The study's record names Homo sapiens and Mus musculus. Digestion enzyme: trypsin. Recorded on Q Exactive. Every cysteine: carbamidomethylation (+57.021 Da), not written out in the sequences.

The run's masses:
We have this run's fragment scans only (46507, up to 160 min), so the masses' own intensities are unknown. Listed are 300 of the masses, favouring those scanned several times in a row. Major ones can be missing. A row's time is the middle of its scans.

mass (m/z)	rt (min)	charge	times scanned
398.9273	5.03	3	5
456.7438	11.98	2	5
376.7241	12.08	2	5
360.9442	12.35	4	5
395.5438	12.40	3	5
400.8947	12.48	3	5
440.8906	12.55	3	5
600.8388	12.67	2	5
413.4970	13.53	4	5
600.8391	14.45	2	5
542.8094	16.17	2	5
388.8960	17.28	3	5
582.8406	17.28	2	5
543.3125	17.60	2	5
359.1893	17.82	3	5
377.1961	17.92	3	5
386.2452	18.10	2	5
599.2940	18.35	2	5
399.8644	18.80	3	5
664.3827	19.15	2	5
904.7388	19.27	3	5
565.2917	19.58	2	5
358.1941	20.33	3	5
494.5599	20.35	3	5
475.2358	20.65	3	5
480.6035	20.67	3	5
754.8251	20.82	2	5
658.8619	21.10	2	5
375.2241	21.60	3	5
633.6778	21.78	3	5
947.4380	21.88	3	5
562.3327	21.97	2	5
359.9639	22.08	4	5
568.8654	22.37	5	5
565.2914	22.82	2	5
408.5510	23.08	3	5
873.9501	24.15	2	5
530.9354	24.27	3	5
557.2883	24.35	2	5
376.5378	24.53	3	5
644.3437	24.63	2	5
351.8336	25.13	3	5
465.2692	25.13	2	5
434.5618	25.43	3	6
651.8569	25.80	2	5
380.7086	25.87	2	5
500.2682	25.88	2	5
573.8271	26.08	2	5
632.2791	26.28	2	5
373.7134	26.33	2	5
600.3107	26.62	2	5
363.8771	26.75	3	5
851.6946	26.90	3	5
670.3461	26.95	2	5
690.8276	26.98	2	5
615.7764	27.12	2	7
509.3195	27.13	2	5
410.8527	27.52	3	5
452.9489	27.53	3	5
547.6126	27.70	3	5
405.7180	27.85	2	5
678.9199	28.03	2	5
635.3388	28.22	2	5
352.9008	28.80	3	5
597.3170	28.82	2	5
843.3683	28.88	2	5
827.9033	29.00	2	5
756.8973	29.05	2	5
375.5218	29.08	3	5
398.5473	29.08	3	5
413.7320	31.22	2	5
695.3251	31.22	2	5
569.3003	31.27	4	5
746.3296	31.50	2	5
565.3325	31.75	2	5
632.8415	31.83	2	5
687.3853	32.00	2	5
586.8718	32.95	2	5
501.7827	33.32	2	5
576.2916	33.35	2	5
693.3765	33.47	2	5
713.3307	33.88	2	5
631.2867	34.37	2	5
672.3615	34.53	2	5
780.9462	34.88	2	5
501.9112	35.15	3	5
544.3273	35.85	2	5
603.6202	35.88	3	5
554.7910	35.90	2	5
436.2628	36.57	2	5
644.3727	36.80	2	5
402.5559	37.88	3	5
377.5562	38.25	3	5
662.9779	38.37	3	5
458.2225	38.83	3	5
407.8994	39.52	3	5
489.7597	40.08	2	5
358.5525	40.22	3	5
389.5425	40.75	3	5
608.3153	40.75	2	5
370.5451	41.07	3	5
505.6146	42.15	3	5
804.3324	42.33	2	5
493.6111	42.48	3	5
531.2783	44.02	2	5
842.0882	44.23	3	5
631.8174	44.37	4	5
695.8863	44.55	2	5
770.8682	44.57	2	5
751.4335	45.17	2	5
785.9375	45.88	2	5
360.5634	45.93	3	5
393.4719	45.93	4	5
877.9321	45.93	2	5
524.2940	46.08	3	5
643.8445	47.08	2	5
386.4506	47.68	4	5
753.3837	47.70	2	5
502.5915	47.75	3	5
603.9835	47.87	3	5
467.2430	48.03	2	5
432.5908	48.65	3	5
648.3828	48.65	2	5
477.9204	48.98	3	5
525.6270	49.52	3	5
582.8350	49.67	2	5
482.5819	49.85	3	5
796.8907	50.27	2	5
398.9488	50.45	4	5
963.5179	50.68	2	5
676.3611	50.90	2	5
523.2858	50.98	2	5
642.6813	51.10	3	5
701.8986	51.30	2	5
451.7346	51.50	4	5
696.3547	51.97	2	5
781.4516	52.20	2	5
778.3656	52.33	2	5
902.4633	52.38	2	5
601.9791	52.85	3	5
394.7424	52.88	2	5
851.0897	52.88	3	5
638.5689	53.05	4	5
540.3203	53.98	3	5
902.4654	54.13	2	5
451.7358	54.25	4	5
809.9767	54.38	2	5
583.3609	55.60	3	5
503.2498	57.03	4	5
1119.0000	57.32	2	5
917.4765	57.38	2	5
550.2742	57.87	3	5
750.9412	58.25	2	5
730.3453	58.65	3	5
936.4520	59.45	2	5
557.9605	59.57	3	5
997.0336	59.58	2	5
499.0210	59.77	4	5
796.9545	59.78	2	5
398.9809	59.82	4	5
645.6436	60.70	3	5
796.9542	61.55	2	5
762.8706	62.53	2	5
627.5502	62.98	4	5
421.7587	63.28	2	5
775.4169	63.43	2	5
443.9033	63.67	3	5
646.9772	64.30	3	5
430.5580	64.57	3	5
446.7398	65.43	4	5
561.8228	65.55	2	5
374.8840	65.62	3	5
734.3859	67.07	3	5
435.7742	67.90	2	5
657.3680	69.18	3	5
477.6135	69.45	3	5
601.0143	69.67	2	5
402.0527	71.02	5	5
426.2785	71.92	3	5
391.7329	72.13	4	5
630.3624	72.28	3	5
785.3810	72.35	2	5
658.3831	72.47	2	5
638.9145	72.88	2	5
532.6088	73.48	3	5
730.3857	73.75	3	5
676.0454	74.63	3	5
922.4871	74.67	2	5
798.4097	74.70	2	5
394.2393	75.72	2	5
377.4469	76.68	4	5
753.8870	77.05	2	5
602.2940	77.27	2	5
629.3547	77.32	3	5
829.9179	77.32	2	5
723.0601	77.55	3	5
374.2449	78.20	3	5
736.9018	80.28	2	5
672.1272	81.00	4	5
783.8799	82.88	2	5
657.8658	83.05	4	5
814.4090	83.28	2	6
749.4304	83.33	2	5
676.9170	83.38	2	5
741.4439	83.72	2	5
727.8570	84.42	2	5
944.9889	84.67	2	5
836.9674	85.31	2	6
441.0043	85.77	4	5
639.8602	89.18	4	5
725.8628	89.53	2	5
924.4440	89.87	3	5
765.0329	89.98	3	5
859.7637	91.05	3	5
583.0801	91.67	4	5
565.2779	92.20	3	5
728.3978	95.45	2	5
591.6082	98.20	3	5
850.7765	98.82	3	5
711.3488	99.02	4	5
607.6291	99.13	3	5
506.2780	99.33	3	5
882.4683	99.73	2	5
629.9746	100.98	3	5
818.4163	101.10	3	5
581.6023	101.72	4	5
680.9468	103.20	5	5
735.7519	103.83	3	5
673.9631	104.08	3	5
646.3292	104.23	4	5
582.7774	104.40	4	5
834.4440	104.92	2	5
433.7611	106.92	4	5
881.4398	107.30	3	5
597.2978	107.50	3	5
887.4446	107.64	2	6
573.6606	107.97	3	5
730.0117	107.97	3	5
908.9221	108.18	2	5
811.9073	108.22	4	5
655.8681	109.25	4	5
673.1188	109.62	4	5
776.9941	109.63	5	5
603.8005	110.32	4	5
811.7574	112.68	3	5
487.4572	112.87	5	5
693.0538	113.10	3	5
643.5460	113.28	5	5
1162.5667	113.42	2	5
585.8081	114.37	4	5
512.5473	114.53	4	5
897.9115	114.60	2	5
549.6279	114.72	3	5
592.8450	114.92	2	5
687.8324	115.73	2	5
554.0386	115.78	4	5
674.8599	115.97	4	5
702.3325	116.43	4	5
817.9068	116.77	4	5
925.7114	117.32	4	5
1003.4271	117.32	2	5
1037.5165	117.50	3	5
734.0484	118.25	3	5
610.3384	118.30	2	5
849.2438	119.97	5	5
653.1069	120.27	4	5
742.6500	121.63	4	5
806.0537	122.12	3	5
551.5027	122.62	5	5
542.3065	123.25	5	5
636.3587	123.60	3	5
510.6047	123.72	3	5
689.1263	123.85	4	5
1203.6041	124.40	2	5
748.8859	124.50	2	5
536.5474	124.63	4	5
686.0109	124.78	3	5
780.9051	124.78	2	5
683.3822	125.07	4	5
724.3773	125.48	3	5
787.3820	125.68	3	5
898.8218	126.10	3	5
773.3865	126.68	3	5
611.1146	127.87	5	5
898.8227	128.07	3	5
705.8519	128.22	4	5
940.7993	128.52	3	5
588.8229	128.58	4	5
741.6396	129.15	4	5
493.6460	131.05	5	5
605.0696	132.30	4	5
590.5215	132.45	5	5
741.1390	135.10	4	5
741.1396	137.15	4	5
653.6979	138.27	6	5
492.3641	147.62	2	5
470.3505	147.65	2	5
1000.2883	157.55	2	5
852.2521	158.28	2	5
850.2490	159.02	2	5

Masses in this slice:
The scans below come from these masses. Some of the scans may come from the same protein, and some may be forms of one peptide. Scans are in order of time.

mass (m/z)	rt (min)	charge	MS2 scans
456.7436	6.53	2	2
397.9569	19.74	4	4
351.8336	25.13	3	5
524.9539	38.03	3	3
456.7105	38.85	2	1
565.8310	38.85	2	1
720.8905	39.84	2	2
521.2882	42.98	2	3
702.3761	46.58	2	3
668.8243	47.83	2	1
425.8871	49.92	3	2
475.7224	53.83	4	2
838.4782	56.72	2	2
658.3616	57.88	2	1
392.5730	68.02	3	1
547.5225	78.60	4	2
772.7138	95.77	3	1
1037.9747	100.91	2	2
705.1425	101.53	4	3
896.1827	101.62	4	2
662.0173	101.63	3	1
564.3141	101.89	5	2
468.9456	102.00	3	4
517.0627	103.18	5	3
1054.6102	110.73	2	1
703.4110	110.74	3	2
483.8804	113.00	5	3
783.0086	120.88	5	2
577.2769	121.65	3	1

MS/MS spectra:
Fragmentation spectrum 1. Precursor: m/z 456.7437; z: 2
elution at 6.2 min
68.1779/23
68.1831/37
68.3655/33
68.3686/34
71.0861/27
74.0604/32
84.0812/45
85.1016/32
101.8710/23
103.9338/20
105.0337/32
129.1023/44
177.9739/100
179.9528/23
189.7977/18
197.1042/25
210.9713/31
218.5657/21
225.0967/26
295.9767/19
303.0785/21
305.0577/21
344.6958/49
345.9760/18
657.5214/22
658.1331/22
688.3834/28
Interpreted peaks: -
Proposed sequence: not identified

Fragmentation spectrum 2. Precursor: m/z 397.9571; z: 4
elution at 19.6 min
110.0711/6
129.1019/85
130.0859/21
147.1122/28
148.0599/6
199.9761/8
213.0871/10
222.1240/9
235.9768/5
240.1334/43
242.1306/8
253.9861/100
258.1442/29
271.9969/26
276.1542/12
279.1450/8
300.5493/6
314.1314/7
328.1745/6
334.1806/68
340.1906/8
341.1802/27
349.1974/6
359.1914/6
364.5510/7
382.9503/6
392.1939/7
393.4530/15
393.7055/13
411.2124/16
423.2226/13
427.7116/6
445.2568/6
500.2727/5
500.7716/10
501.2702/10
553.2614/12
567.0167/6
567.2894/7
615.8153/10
Interpreted peaks:
147.1122  y1
276.1542  y2
445.2568  y7++
340.1906  y8+++
567.2894  y9++
615.8153  y10++
258.1442  b2
359.1914  b3
129.1019  y1-H2O
130.0859  y1-NH3
500.2727  y4-H2O
500.7716  y8-H2O++
501.2702  y8-NH3++
240.1334  b2-H2O
341.1802  b3-H2O
553.2614  b5-H2O
393.4530  prec-H2O++++
393.7055  prec-NH3++++
Proposed sequence: EKTPDEKKDEIEK
Confidence: 0.99
Lower-ranked matches: none found
Source protein: Large ribosomal subunit protein uL1m (MRPL1, Q9BYD6)

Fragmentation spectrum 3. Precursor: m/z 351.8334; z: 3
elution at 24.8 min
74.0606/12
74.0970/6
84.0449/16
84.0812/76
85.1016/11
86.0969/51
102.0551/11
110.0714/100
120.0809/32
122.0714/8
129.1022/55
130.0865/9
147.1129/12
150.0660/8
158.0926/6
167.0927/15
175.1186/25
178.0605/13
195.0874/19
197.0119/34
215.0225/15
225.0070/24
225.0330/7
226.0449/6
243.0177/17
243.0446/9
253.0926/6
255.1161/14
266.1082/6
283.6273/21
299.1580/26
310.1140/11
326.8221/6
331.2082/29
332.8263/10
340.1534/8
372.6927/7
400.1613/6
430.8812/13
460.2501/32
Interpreted peaks:
175.1186  y1
331.2082  y3
460.2501  y4
299.1580  y5++
372.6927  y6++
332.8263  y8+++
195.0874  b2
310.1140  b3
158.0926  y1-NH3
167.0927  a2
400.1613  internal HDF
84.0449  Imm-E-H2O
102.0551  Imm-E
110.0714  Imm-H
120.0809  Imm-F
Proposed sequence: GHDFHEGVR
Confidence: 0.99
Lower-ranked matches: none found
Source protein: 3-hydroxyisobutyryl-CoA hydrolase, mitochondrial (HIBCH, Q6NVY1)

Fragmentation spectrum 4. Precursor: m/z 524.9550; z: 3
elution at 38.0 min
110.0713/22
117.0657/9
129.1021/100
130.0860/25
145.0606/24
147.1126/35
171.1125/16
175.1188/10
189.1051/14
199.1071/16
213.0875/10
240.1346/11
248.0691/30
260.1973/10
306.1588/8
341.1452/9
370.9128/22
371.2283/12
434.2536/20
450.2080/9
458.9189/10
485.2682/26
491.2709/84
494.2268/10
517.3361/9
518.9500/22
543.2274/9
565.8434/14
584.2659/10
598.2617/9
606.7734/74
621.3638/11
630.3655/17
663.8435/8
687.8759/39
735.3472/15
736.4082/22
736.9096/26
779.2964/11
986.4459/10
Interpreted peaks:
147.1126  y1
260.1973  y2
517.3361  y4
565.8434  y9++
630.3655  y10++
687.8759  y11++
458.9189  y11+++
736.4082  y12++
491.2709  y12+++
199.1071  b2
129.1021  y1-H2O
130.0860  y1-NH3
371.2283  y6-H2O++
621.3638  y10-H2O++
171.1125  a2
518.9500  prec-H2O+++
736.9096  y12++ isotope
Proposed sequence: TPDEKKDEIEKIK
Confidence: 0.99
Lower-ranked matches: none found
Source protein: Large ribosomal subunit protein uL1m (MRPL1, Q9BYD6)

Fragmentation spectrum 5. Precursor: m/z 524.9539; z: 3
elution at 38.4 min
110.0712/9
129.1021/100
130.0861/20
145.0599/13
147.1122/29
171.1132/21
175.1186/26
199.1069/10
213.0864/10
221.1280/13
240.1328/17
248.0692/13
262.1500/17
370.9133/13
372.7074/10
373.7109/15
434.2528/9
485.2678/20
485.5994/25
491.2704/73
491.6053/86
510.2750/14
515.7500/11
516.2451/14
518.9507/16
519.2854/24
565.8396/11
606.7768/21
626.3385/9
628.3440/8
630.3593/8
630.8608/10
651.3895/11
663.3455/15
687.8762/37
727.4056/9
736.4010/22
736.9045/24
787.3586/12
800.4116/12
Same precursor as scan 4 and at about the same time. Shared peaks include that scan's b2, y1, y9++, y10++, y11++, y12++ and y12+++.
Interpreted peaks:
147.1122  y1
565.8396  y9++
630.3593  y10++
687.8762  y11++
736.4010  y12++
491.2704  y12+++
199.1069  b2
129.1021  y1-H2O
130.0861  y1-NH3
171.1132  a2
518.9507  prec-H2O+++
491.6053  y12+++ isotope
519.2854  prec-H2O+++ isotope
630.8608  y10++ isotope
736.9045  y12++ isotope
Proposed sequence: TPDEKKDEIEKIK
Confidence: 0.90
Lower-ranked matches: none found
Source protein: Large ribosomal subunit protein uL1m (MRPL1, Q9BYD6)

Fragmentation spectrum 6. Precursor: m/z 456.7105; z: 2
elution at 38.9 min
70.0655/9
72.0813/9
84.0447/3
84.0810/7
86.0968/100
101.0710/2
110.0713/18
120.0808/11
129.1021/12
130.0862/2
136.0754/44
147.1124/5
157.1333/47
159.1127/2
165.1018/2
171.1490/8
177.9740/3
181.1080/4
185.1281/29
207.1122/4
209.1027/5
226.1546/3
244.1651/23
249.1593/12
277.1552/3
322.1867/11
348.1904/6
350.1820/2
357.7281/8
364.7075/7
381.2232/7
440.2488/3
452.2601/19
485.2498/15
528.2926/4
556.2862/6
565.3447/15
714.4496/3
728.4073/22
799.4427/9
Interpreted peaks: -
Proposed sequence: none found

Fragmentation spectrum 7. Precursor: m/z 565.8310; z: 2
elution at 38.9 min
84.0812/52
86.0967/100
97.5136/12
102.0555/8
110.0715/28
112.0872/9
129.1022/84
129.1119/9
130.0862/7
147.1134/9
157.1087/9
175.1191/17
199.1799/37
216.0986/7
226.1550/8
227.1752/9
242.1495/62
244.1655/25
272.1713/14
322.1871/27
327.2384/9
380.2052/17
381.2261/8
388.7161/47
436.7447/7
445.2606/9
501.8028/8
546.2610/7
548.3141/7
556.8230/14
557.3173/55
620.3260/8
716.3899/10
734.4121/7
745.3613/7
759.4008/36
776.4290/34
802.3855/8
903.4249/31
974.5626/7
Interpreted peaks: -
Proposed sequence: not identified

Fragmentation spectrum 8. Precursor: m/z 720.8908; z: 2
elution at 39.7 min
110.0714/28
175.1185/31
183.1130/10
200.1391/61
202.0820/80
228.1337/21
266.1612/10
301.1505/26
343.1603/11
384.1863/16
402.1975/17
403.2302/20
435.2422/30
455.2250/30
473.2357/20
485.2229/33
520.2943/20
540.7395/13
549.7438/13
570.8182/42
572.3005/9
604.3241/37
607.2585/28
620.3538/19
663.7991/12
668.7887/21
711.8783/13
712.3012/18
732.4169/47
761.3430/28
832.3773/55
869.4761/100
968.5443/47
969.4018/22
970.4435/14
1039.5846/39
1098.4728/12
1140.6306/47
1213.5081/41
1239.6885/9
Interpreted peaks:
175.1185  y1
604.3241  y5
732.4169  y6
869.4761  y7
435.2422  y7++
968.5443  y8
1039.5846  y9
520.2943  y9++
1140.6306  y10
570.8182  y10++
1239.6885  y11
620.3538  y11++
202.0820  b2
301.1505  b3
402.1975  b4
473.2357  b5
572.3005  b6
384.1863  b4-H2O
455.2250  b5-H2O
711.8783  prec-H2O++
200.1391  internal KA
266.1612  internal HK
110.0714  Imm-H
Proposed sequence: SNVTAVHKANIMR
Confidence: 0.99
Lower-ranked matches: none found
Source protein: Isocitrate dehydrogenase [NAD] subunit alpha, mitochondrial (IDH3A, P50213)
Looks chimeric with: NIDEHANEDVER (2+), giving b2 228.1337, b3 343.1603, y3 403.2302, y6 761.3430, y7 832.3773, y9 1098.4728, y10 1213.5081

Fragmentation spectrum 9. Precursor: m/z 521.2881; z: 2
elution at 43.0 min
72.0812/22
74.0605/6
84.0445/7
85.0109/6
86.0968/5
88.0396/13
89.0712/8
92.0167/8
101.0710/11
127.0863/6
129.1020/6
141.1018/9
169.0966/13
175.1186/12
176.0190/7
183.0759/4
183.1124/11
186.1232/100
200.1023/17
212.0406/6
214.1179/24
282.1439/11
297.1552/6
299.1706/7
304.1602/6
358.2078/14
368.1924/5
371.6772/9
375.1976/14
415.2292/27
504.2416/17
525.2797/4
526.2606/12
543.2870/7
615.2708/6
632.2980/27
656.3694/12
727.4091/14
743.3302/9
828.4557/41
Interpreted peaks:
358.2078  y4
415.2292  y5
543.2870  y6
656.3694  y7
727.4091  y8
828.4557  y9
214.1179  b2
129.1020  y1-H2O
526.2606  y6-NH3
297.1552  b3-H2O
368.1924  b4-H2O
186.1232  a2
299.1706  internal IQG
72.0812  Imm-V
74.0605  Imm-T
84.0445  Imm-Q-NH3
86.0968  Imm-L/I
101.0710  Imm-Q
Proposed sequence: NVTAIQGPGGK
Confidence: 0.99
Lower-ranked matches: none found
Source protein: Isocitrate dehydrogenase [NAD] subunit alpha, mitochondrial (IDH3A, P50213)

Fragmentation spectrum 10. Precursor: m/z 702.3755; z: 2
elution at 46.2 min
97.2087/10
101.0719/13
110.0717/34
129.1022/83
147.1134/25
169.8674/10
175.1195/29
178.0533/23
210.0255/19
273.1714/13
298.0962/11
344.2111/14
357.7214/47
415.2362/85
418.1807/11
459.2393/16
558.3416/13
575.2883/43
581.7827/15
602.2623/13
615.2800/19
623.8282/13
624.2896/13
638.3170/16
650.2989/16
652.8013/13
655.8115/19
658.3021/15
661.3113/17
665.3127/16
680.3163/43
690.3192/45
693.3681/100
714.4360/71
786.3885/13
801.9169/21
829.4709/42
Interpreted peaks:
175.1195  y1
558.3416  y4
714.4360  y6
357.7214  y6++
829.4709  y7
415.2362  y7++
581.7827  y10++
638.3170  y11++
575.2883  b5
690.3192  b6
693.3681  prec-H2O++
101.0719  Imm-Q
Proposed sequence: KLMSDN(deam)GVRVQR
Confidence: 0.99
Lower-ranked matches: none found
Source protein: Succinate--CoA ligase [GDP-forming] subunit beta, mitochondrial (SUCLG2, Q96I99)

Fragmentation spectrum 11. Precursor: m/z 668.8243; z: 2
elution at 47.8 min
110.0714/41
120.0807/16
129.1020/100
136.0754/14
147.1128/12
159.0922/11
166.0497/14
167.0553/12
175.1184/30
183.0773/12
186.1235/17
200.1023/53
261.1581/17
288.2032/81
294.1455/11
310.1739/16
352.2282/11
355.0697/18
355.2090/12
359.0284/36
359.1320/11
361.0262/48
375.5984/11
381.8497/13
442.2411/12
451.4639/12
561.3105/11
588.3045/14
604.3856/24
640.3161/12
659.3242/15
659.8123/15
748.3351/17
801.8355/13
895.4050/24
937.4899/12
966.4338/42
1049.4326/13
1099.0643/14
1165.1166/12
Interpreted peaks:
175.1184  y1
288.2032  y2
588.3045  y6
748.3351  y7
895.4050  y8
966.4338  y9
640.3161  y13++
442.2411  b6
1049.4326  b12
659.8123  prec-H2O++
120.0807  Imm-F
Proposed sequence: GAGGKAFCAGGDIR
Confidence: 0.99
Lower-ranked matches: none found
Source protein: 3-hydroxyisobutyryl-CoA hydrolase, mitochondrial (HIBCH, Q6NVY1)

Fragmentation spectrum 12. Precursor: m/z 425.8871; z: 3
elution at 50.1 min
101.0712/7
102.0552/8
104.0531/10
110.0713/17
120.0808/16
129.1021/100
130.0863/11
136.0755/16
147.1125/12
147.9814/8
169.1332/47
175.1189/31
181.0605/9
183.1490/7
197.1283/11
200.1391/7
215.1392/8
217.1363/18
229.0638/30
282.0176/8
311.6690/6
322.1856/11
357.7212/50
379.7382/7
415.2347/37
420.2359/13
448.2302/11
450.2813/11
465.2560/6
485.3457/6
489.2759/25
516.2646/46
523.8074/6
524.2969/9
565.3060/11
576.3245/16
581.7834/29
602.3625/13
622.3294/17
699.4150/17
Relative to scan 10, the neutral mass is about 128.10 Da lighter. The peaks in common include that scan's y1, y6++, y7++ and y10++.
Interpreted peaks:
175.1189  y1
357.7212  y6++
415.2347  y7++
516.2646  y9++
581.7834  y10++
217.1363  a2
101.0712  Imm-Q
104.0531  Imm-M
Proposed sequence: LMSDN(deam)GVRVQR
Confidence: 0.98
Lower-ranked matches: none found
Source protein: Succinate--CoA ligase [GDP-forming] subunit beta, mitochondrial (SUCLG2, Q96I99)

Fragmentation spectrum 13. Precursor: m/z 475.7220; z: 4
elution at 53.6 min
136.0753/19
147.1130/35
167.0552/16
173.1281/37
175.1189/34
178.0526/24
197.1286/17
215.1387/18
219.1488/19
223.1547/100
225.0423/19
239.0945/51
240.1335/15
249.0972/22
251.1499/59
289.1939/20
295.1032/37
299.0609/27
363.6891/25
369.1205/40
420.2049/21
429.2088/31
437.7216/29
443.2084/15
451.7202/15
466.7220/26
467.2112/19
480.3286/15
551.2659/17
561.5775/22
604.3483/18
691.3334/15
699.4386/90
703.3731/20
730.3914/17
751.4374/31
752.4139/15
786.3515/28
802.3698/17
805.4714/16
Interpreted peaks:
175.1189  y1
786.3515  y13++
363.6891  y6-H2O++
173.1281  a2
Proposed sequence: LSQACMRGHDFHEGVR
Confidence: 0.60
Lower-ranked matches: none found
Source protein: 3-hydroxyisobutyryl-CoA hydrolase, mitochondrial (HIBCH, Q6NVY1), if the peptide is right

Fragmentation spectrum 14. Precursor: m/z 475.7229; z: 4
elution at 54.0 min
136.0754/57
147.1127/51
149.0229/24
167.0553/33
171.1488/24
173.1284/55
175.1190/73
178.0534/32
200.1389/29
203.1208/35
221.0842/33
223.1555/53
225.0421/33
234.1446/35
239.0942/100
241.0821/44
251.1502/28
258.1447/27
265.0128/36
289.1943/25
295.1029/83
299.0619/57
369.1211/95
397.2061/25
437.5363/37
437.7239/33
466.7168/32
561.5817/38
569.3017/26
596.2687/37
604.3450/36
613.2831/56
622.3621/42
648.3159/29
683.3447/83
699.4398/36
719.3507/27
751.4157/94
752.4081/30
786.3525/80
Interpreted peaks:
175.1190  y1
786.3525  y13++
596.2687  y15+++
173.1284  a2
Proposed sequence: LSQACMRGHDFHEGVR
Confidence: 0.60
Lower-ranked matches: none found
Source protein: 3-hydroxyisobutyryl-CoA hydrolase, mitochondrial (HIBCH, Q6NVY1), if the peptide is right

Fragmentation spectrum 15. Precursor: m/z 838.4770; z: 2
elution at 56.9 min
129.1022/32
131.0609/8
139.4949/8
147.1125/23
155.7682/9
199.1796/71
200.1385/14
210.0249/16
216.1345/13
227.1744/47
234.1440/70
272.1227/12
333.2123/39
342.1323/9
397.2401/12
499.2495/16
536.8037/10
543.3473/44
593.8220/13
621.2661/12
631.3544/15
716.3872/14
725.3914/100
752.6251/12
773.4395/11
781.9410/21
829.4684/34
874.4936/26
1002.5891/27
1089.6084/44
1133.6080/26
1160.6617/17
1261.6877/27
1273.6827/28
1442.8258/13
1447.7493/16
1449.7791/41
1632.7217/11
Interpreted peaks:
147.1125  y1
234.1440  y2
333.2123  y3
543.3473  y5
773.4395  y7
874.4936  y8
1002.5891  y9
1089.6084  y10
1160.6617  y11
1261.6877  y12
631.3544  y12++
1449.7791  y14
725.3914  y14++
781.9410  y15++
227.1744  b2
1133.6080  b11
1442.8258  b14
129.1022  y1-H2O
216.1345  y2-H2O
536.8037  y10-NH3++
716.3872  y14-H2O++
397.2401  b4-H2O
199.1796  a2
829.4684  prec-H2O++
Proposed sequence: IISTTASKTETPIVSK
Confidence: 0.99
Lower-ranked matches: none found
Source protein: Vesicle-associated membrane protein-associated protein B/C (VAPB, O95292)

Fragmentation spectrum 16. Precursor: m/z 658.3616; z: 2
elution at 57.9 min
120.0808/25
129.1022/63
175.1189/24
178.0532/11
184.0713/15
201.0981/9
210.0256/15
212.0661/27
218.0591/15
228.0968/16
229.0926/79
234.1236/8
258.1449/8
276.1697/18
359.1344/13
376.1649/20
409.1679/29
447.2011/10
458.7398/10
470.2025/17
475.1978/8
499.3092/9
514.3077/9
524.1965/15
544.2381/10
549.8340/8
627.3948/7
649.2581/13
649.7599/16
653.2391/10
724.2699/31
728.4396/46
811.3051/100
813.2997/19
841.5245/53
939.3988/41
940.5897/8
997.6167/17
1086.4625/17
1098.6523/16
Interpreted peaks:
514.3077  y4
627.3948  y5
728.4396  y6
841.5245  y7
940.5897  y8
997.6167  y9
499.3092  y9++
1098.6523  y10
549.8340  y10++
218.0591  b2
475.1978  b5
129.1022  y1-H2O
447.2011  a5
258.1449  internal TGV
Proposed sequence: GCTGVITLNRPK
Confidence: 0.99
Lower-ranked matches: none found
Source protein: 3-hydroxyisobutyryl-CoA hydrolase, mitochondrial (HIBCH, Q6NVY1)

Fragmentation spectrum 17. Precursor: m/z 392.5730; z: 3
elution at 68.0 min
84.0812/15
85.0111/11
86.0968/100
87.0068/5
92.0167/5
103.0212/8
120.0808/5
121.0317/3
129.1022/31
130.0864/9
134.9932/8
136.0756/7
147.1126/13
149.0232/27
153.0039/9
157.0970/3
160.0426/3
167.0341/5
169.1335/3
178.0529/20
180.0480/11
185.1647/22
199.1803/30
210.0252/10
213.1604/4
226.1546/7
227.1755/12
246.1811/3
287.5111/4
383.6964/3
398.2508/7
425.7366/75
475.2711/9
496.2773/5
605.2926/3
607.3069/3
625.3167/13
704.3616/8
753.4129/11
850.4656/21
Interpreted peaks:
147.1126  y1
246.1811  y2
496.2773  y4
625.3167  y5
753.4129  y6
850.4656  y7
425.7366  y7++
475.2711  y8++
227.1755  b2
129.1022  y1-H2O
130.0864  y1-NH3
607.3069  y5-H2O
199.1803  a2
185.1647  internal LV-CO
213.1604  internal LV
226.1546  internal PK
605.2926  internal PKESY
704.3616  internal PKESYV
84.0812  Imm-K-NH3
86.0968  Imm-L/I
136.0756  Imm-Y
Proposed sequence: LLVPKESYVK
Confidence: 0.99
Lower-ranked matches: none found
Source protein: GTPase Era, mitochondrial (ERAL1, O75616)

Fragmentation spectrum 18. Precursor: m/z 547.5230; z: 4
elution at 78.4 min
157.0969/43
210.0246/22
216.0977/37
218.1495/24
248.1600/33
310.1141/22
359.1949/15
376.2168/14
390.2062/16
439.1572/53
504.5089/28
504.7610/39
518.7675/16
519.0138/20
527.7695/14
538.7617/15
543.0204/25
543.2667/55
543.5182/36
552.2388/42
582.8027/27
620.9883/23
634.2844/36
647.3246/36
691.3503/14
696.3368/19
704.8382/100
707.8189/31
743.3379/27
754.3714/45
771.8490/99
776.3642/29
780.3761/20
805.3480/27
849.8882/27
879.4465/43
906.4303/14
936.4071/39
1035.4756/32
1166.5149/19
Interpreted peaks:
248.1600  y2
376.2168  y3
582.8027  y9++
647.3246  y10++
704.8382  y11++
754.3714  y12++
504.5089  y16++++
691.3503  y17+++
518.7675  y17++++
310.1141  b3
439.1572  b4
552.2388  b5
390.2062  b7++
849.8882  b14++
906.4303  b15++
359.1949  y3-NH3
543.0204  prec-H2O++++
543.2667  prec-NH3++++
504.7610  y16++++ isotope
519.0138  y17++++ isotope
543.5182  prec-NH3++++ isotope
Proposed sequence: N(deam)GHEIKVDEERENFLQTK
Confidence: 0.90
Lower-ranked matches: none found
Source protein: Large ribosomal subunit protein uL1m (MRPL1, Q9BYD6)

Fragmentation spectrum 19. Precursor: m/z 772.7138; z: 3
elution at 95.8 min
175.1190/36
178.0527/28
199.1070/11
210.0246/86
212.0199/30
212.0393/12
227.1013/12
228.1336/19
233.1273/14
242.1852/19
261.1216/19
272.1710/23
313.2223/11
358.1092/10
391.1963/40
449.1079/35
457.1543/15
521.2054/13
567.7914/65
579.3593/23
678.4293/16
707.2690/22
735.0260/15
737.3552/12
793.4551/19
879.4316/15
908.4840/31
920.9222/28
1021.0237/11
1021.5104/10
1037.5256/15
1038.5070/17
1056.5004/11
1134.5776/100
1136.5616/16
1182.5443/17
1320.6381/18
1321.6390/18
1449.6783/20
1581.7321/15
Interpreted peaks:
175.1190  y1
579.3593  y4
678.4293  y5
793.4551  y6
908.4840  y7
1037.5256  y8
1134.5776  y9
567.7914  y9++
1320.6381  y11
1449.6783  y12
920.9222  y15++
242.1852  b2
313.2223  b3
1182.5443  b10
199.1070  internal EP-CO
227.1013  internal EP
233.1273  internal YP-CO
261.1216  internal YP
457.1543  internal PEDD
521.2054  internal PYME
707.2690  internal PYMEGE
1321.6390  y11 isotope
Proposed sequence: IKAYPYMEGEPEDDVYLKR
Confidence: 0.99
Lower-ranked matches: none found
Source protein: Large ribosomal subunit protein uL1m (MRPL1, Q9BYD6)

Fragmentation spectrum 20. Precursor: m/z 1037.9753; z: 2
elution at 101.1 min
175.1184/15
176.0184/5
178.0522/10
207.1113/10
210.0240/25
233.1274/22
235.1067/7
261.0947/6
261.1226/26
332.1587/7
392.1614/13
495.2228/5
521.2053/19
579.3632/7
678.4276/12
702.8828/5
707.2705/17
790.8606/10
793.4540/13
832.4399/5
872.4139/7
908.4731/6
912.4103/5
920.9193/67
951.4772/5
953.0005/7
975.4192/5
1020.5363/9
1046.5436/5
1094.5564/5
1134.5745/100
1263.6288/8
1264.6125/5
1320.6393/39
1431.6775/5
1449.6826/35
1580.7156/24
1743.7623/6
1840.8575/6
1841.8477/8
Compared with scan 19, the neutral mass is about 241.18 Da lighter. Shared peaks include scan 19's y4, y5, y6, y7, y9, y11, y12 and y15++.
Interpreted peaks:
175.1184  y1
579.3632  y4
678.4276  y5
793.4540  y6
908.4731  y7
1134.5745  y9
1263.6288  y10
1320.6393  y11
1449.6826  y12
1580.7156  y13
790.8606  y13++
1743.7623  y14
1840.8575  y15
920.9193  y15++
235.1067  b2
332.1587  b3
495.2228  b4
1431.6775  y12-H2O
912.4103  y15-NH3++
207.1113  a2
233.1274  internal YP-CO
261.1226  internal YP
392.1614  internal PYM
521.2053  internal PYME
707.2705  internal PYMEGE
1841.8477  y15 isotope
Proposed sequence: AYPYMEGEPEDDVYLKR
Confidence: 0.99
Lower-ranked matches: none found
Source protein: Large ribosomal subunit protein uL1m (MRPL1, Q9BYD6)

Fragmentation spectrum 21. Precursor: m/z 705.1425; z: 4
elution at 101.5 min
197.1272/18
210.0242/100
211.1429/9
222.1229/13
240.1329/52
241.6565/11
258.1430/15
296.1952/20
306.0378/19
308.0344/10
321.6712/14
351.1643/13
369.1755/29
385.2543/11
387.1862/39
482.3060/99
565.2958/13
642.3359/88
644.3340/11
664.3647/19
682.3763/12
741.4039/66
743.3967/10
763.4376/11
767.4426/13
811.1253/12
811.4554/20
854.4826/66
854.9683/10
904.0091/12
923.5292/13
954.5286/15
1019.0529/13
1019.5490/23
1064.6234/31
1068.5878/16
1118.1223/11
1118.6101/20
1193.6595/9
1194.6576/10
Interpreted peaks:
385.2543  y3
482.3060  y4
241.6565  y4++
642.3359  y5
321.6712  y5++
741.4039  y6
854.4826  y7
1064.6234  y9
1193.6595  y10
904.0091  y15++
954.5286  y16++
1019.0529  y17++
1068.5878  y18++
1118.1223  y19++
811.1253  y21+++
258.1430  b2
387.1862  b3
682.3763  b6
240.1329  b2-H2O
369.1755  b3-H2O
565.2958  b5-H2O
664.3647  b6-H2O
763.4376  b7-H2O
197.1272  internal PV
211.1429  internal PI
296.1952  internal PVV
811.4554  y21+++ isotope
1019.5490  y17++ isotope
1194.6576  y10 isotope
Proposed sequence: EKEPVVVETVEEKKEPILVCPPLR
Confidence: 0.99
Lower-ranked matches: none found
Source protein: Large ribosomal subunit protein mL50 (MRPL50, Q8N5N7)

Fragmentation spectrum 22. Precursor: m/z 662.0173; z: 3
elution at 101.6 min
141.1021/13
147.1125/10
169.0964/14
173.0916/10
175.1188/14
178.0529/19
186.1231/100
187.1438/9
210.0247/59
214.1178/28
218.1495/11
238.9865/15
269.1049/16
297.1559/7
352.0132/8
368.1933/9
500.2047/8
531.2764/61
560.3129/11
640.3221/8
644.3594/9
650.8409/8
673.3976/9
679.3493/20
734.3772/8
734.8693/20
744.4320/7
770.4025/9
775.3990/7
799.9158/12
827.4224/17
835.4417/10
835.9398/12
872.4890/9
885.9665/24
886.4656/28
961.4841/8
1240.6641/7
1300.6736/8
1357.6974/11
Relative to scan 9, the neutral mass is about 942.47 Da heavier. The peaks in common include scan 9's b2. Shifted by that mass: that scan's y4 to 1300.6736 (y12 here), y5 to 1357.6974 (y13 here).
Interpreted peaks:
147.1125  y1
218.1495  y2
531.2764  y5
644.3594  y6
775.3990  y7
961.4841  y8
1300.6736  y12
650.8409  y12++
1357.6974  y13
679.3493  y13++
799.9158  y15++
835.4417  y16++
885.9665  y17++
214.1178  b2
734.3772  y14-H2O++
734.8693  y14-NH3++
297.1559  b3-H2O
368.1933  b4-H2O
186.1231  a2
173.0916  internal TA
835.9398  y16++ isotope
886.4656  y17++ isotope
Proposed sequence: NVTAIQGPGGKWMIPSEAK
Confidence: 0.99
Lower-ranked matches: none found
Source protein: Isocitrate dehydrogenase [NAD] subunit alpha, mitochondrial (IDH3A, P50213)

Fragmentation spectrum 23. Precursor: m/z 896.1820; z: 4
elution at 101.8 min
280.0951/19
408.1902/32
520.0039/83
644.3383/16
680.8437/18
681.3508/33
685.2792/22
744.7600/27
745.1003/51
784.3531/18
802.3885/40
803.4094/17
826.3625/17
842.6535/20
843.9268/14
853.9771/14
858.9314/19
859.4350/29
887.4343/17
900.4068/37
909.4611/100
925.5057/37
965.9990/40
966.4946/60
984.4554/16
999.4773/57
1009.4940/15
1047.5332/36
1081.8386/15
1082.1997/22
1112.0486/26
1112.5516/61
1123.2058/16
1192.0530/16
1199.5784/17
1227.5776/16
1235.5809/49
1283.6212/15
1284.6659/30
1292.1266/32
Interpreted peaks:
280.0951  y2
408.1902  y3
680.8437  y11++
802.3885  y13++
858.9314  y14++
909.4611  y15++
965.9990  y16++
644.3383  y16+++
1047.5332  y17++
1112.0486  y18++
1192.0530  y19++
1235.5809  y20++
1292.1266  y21++
900.4068  b8
999.4773  b9
1112.5516  b10
1199.5784  b11
826.3625  b14++
1283.6212  y21-NH3++
685.2792  internal PESNEQ
859.4350  y14++ isotope
966.4946  y16++ isotope
Proposed sequence: SKPESNEQVLSCEYITLNEPKREDDVIKTC
Confidence: 0.90
Lower-ranked matches: none found
Source protein: Pseudouridylate synthase TRUB1 (TRUB1, Q8WWH5)

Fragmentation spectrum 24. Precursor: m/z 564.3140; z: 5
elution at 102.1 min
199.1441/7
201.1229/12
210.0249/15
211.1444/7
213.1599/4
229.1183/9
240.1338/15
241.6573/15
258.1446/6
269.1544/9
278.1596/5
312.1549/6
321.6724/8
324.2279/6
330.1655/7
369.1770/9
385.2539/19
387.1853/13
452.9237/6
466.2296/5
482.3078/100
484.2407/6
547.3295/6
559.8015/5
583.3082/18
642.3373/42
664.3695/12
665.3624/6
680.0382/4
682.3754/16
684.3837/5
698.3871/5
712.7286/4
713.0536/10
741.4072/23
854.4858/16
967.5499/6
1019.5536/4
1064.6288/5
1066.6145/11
The same neutral mass as scan 21, in a different charge state. Shared peaks include that scan's y3, y4, y4++, y5, y5++, y6, y7 and y9.
Interpreted peaks:
385.2539  y3
482.3078  y4
241.6573  y4++
642.3373  y5
321.6724  y5++
741.4072  y6
854.4858  y7
1064.6288  y9
712.7286  y18+++
258.1446  b2
387.1853  b3
484.2407  b4
583.3082  b5
682.3754  b6
240.1338  b2-H2O
369.1770  b3-H2O
466.2296  b4-H2O
664.3695  b6-H2O
199.1441  internal VV
201.1229  internal TV
211.1444  internal PI
213.1599  internal LV
229.1183  internal VE
312.1549  internal VET-H2O
324.2279  internal PIL
330.1655  internal VET
Proposed sequence: EKEPVVVETVEEKKEPILVCPPLR
Confidence: 0.90
Lower-ranked matches: none found
Source protein: Large ribosomal subunit protein mL50 (MRPL50, Q8N5N7)

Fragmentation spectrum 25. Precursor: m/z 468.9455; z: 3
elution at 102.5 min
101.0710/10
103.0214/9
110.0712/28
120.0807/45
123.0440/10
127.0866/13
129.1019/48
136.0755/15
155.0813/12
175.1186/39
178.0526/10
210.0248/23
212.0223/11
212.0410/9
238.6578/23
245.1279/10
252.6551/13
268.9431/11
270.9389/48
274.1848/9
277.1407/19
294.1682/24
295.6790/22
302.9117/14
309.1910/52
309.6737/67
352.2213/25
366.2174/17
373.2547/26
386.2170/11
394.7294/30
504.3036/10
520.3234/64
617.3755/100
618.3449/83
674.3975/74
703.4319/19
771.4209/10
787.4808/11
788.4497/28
Interpreted peaks:
175.1186  y1
274.1848  y2
373.2547  y3
520.3234  y4
617.3755  y5
309.1910  y5++
674.3975  y6
787.4808  y7
294.1682  b2
504.3036  b4
252.6551  b4++
618.3449  b5
309.6737  b5++
366.2174  b6++
788.4497  b7
394.7294  b7++
277.1407  b2-NH3
771.4209  b7-NH3
386.2170  b7-NH3++
127.0866  internal GP-CO
155.0813  internal GP
245.1279  internal PF
110.0712  Imm-H
120.0807  Imm-F
Proposed sequence: HRPLNLGPFVVR
Confidence: 0.99
Lower-ranked matches: none found
Source protein: Large ribosomal subunit protein uL1m (MRPL1, Q9BYD6)

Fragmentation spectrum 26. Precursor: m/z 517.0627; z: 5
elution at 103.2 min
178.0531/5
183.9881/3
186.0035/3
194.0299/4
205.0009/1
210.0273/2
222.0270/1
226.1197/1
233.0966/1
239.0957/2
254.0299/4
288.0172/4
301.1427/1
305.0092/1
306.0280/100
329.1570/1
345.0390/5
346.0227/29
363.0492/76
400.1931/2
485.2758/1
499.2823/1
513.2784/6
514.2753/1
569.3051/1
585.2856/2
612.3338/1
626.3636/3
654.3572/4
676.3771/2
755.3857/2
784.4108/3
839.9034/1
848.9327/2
Interpreted peaks:
226.1197  y3++
499.2823  b8++
784.4108  b14++
Proposed sequence: KDSRPREKLLGDGDLMMTSFER
Confidence: 0.60
Lower-ranked matches: none found
Source protein: Ankyrin repeat domain-containing protein 11 (Ankrd11, E9Q4F7, Mus musculus), if the peptide is right

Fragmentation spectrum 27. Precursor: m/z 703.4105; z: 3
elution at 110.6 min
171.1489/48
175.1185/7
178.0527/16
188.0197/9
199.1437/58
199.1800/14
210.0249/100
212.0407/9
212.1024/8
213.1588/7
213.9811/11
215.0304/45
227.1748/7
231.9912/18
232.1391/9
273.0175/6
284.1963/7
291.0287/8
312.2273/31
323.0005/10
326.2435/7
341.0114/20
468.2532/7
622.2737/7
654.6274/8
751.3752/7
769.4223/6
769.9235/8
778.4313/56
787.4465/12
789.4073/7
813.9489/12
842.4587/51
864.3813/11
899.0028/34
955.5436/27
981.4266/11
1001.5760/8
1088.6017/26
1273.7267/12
Interpreted peaks:
175.1185  y1
232.1391  y2
787.4465  y7
1001.5760  y9
1088.6017  y10
1273.7267  y12
778.4313  y15++
813.9489  y16++
842.4587  y17++
899.0028  y18++
955.5436  y19++
199.1437  b2
312.2273  b3
769.4223  y7-H2O
769.9235  y15-NH3++
171.1489  a2
199.1800  internal LL-CO
212.1024  internal PN
213.1588  internal VL
227.1748  internal LL
284.1963  internal LLG
326.2435  internal VLL
468.2532  internal PNAGK
Proposed sequence: VVLLGAPNAGKSTLSNQLLGR
Confidence: 0.99
Lower-ranked matches: none found
Source protein: GTPase Era, mitochondrial (ERAL1, O75616)

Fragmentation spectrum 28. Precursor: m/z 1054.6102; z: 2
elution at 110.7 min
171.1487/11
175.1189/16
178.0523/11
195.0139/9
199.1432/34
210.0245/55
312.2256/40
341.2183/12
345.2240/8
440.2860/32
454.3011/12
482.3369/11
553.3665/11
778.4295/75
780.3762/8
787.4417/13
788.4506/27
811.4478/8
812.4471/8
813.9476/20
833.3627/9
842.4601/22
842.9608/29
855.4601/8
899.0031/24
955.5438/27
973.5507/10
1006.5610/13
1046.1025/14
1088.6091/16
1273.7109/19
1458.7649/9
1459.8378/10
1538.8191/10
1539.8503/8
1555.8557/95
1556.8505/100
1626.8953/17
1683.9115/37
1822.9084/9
The same neutral mass as scan 27, at another charge and at about the same time. Recurring here: that scan's y7, y10, y12, y15++, y16++, y17++, y18++ and y19++.
Interpreted peaks:
175.1189  y1
345.2240  y3
787.4417  y7
1088.6091  y10
1273.7109  y12
1555.8557  y15
778.4295  y15++
1626.8953  y16
813.9476  y16++
1683.9115  y17
842.4601  y17++
899.0031  y18++
955.5438  y19++
199.1432  b2
312.2256  b3
482.3369  b5
553.3665  b6
1538.8191  y15-NH3
171.1487  a2
1046.1025  prec-NH3++
842.9608  y17++ isotope
1556.8505  y15 isotope
Proposed sequence: VVLLGAPNAGKSTLSNQLLGR
Confidence: 0.99
Lower-ranked matches: none found
Source protein: GTPase Era, mitochondrial (ERAL1, O75616)

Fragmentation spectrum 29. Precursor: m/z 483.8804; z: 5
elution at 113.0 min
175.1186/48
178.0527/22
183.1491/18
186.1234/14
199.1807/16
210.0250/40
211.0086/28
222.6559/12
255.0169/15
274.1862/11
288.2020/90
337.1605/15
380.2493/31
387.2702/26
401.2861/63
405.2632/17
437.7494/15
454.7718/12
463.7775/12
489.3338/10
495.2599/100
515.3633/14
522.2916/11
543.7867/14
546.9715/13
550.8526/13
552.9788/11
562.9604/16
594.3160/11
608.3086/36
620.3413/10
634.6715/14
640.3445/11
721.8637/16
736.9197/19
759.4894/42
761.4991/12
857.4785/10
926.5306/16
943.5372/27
Interpreted peaks:
175.1186  y1
288.2020  y2
401.2861  y3
943.5372  y8
640.3445  y12++
463.7775  b9++
736.9197  b15++
552.9788  b17+++
634.6715  b19+++
454.7718  b9-H2O++
337.1605  internal AAGH
Proposed sequence: MGLKGPLKTPIAAGHPSMNLLLR
Confidence: 0.90
Lower-ranked matches: none found
Source protein: Isocitrate dehydrogenase [NAD] subunit alpha, mitochondrial (IDH3A, P50213)

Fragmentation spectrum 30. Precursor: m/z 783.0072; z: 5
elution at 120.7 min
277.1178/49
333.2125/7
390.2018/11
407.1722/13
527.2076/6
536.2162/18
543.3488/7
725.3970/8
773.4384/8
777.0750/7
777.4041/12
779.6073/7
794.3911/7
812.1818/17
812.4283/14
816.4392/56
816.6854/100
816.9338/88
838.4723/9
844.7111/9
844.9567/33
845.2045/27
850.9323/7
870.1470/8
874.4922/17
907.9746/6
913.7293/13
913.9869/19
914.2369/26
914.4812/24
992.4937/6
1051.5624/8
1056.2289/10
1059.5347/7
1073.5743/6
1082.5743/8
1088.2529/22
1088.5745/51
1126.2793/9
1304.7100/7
Relative to scan 15, this peptide measures about 2235.06 Da heavier. Recurring here: scan 15's y3, y5, y7, y8 and y14++.
Interpreted peaks:
333.2125  y3
543.3488  y5
773.4384  y7
874.4922  y8
725.3970  y14++
838.4723  y16++
1304.7100  y24++
870.1470  y24+++
1088.2529  y30+++
407.1722  b3
536.2162  b4
779.6073  prec-NH3^5
Proposed sequence: CVFELPAENDKPHDVEINKIISTTASKTETPIVSK
Confidence: 0.90
Lower-ranked matches: none found
Source protein: Vesicle-associated membrane protein-associated protein B/C (VAPB, O95292)

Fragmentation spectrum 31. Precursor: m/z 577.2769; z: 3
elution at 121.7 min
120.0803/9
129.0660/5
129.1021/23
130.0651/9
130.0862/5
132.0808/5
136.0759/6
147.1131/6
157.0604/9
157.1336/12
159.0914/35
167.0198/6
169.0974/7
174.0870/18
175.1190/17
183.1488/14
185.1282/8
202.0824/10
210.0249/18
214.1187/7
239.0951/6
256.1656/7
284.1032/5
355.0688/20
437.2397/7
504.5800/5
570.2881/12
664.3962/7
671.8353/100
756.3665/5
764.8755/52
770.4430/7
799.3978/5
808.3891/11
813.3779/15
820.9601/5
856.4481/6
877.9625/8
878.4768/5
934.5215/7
Interpreted peaks:
175.1190  y1
437.2397  y7++
671.8353  y11++
764.8755  y12++
808.3891  y13++
202.0824  b2
856.4481  y7-NH3
570.2881  y9-NH3++
756.3665  y12-NH3++
174.0870  a2
159.0914  Imm-W
Proposed sequence: NSWGEPWGERGWLR
Confidence: 0.90
Lower-ranked matches: none found
Source protein: Cathepsin Z (CTSZ, Q9UBR2)

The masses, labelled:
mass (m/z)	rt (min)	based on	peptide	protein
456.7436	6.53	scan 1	not assigned	-
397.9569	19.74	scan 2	EKTPDEKKDEIEK	MRPL1
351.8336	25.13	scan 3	GHDFHEGVR	HIBCH
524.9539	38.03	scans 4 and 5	TPDEKKDEIEKIK	MRPL1
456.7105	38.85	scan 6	not assigned	-
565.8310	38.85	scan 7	not assigned	-
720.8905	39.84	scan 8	SNVTAVHKANIMR	IDH3A
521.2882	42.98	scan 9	NVTAIQGPGGK	IDH3A
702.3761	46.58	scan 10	KLMSDN(deam)GVRVQR	SUCLG2
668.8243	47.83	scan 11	GAGGKAFCAGGDIR	HIBCH
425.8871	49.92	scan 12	LMSDN(deam)GVRVQR	SUCLG2
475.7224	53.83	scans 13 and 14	LSQACMRGHDFHEGVR (uncertain)	HIBCH, if the peptide is right
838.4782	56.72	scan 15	IISTTASKTETPIVSK	VAPB
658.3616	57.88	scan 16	GCTGVITLNRPK	HIBCH
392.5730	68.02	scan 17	LLVPKESYVK	ERAL1
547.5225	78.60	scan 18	N(deam)GHEIKVDEERENFLQTK	MRPL1
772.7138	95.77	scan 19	IKAYPYMEGEPEDDVYLKR	MRPL1
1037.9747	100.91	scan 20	AYPYMEGEPEDDVYLKR	MRPL1
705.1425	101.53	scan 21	EKEPVVVETVEEKKEPILVCPPLR	MRPL50
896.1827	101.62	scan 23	SKPESNEQVLSCEYITLNEPKREDDVIKTC	TRUB1
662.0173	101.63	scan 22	NVTAIQGPGGKWMIPSEAK	IDH3A
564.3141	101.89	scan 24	EKEPVVVETVEEKKEPILVCPPLR	MRPL50
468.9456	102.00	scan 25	HRPLNLGPFVVR	MRPL1
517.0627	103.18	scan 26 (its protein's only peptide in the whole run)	KDSRPREKLLGDGDLMMTSFER (uncertain)	Ankrd11, if the peptide is right (rests on one peptide)
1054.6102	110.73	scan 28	VVLLGAPNAGKSTLSNQLLGR	ERAL1
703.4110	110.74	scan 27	VVLLGAPNAGKSTLSNQLLGR	ERAL1
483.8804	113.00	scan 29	MGLKGPLKTPIAAGHPSMNLLLR	IDH3A
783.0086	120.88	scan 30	CVFELPAENDKPHDVEINKIISTTASKTETPIVSK	VAPB
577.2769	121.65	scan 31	NSWGEPWGERGWLR	CTSZ

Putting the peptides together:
- Scans 2, 4, 5, 18, 19, 20 and 25: 6 peptides of Large ribosomal subunit protein uL1m (MRPL1, Q9BYD6). These scans cover residues 59-90, 239-256 and 281-292 of its 325 residues.
- Scans 3, 11 and 16: 3 peptides of 3-hydroxyisobutyryl-CoA hydrolase, mitochondrial (HIBCH, Q6NVY1). These scans cover residues 44-55, 88-101 and 339-347 of its 386 residues. Scans 13 and 14 may belong here too.
- Scans 8, 9, 22 and 29: 4 peptides of Isocitrate dehydrogenase [NAD] subunit alpha, mitochondrial (IDH3A, P50213). These scans cover residues 67-85, 93-115 and 193-205 of its 366 residues.
- Scans 10 and 12: 2 peptides of Succinate--CoA ligase [GDP-forming] subunit beta, mitochondrial (SUCLG2, Q96I99). These scans cover residues 47-58 of its 432 residues.
- Scans 15 and 30: 2 peptides of Vesicle-associated membrane protein-associated protein B/C (VAPB, O95292). These scans cover residues 121-155 of its 243 residues.
- Scans 17, 27 and 28: 2 peptides of GTPase Era, mitochondrial (ERAL1, O75616). These scans cover residues 116-136 and 389-398 of its 437 residues.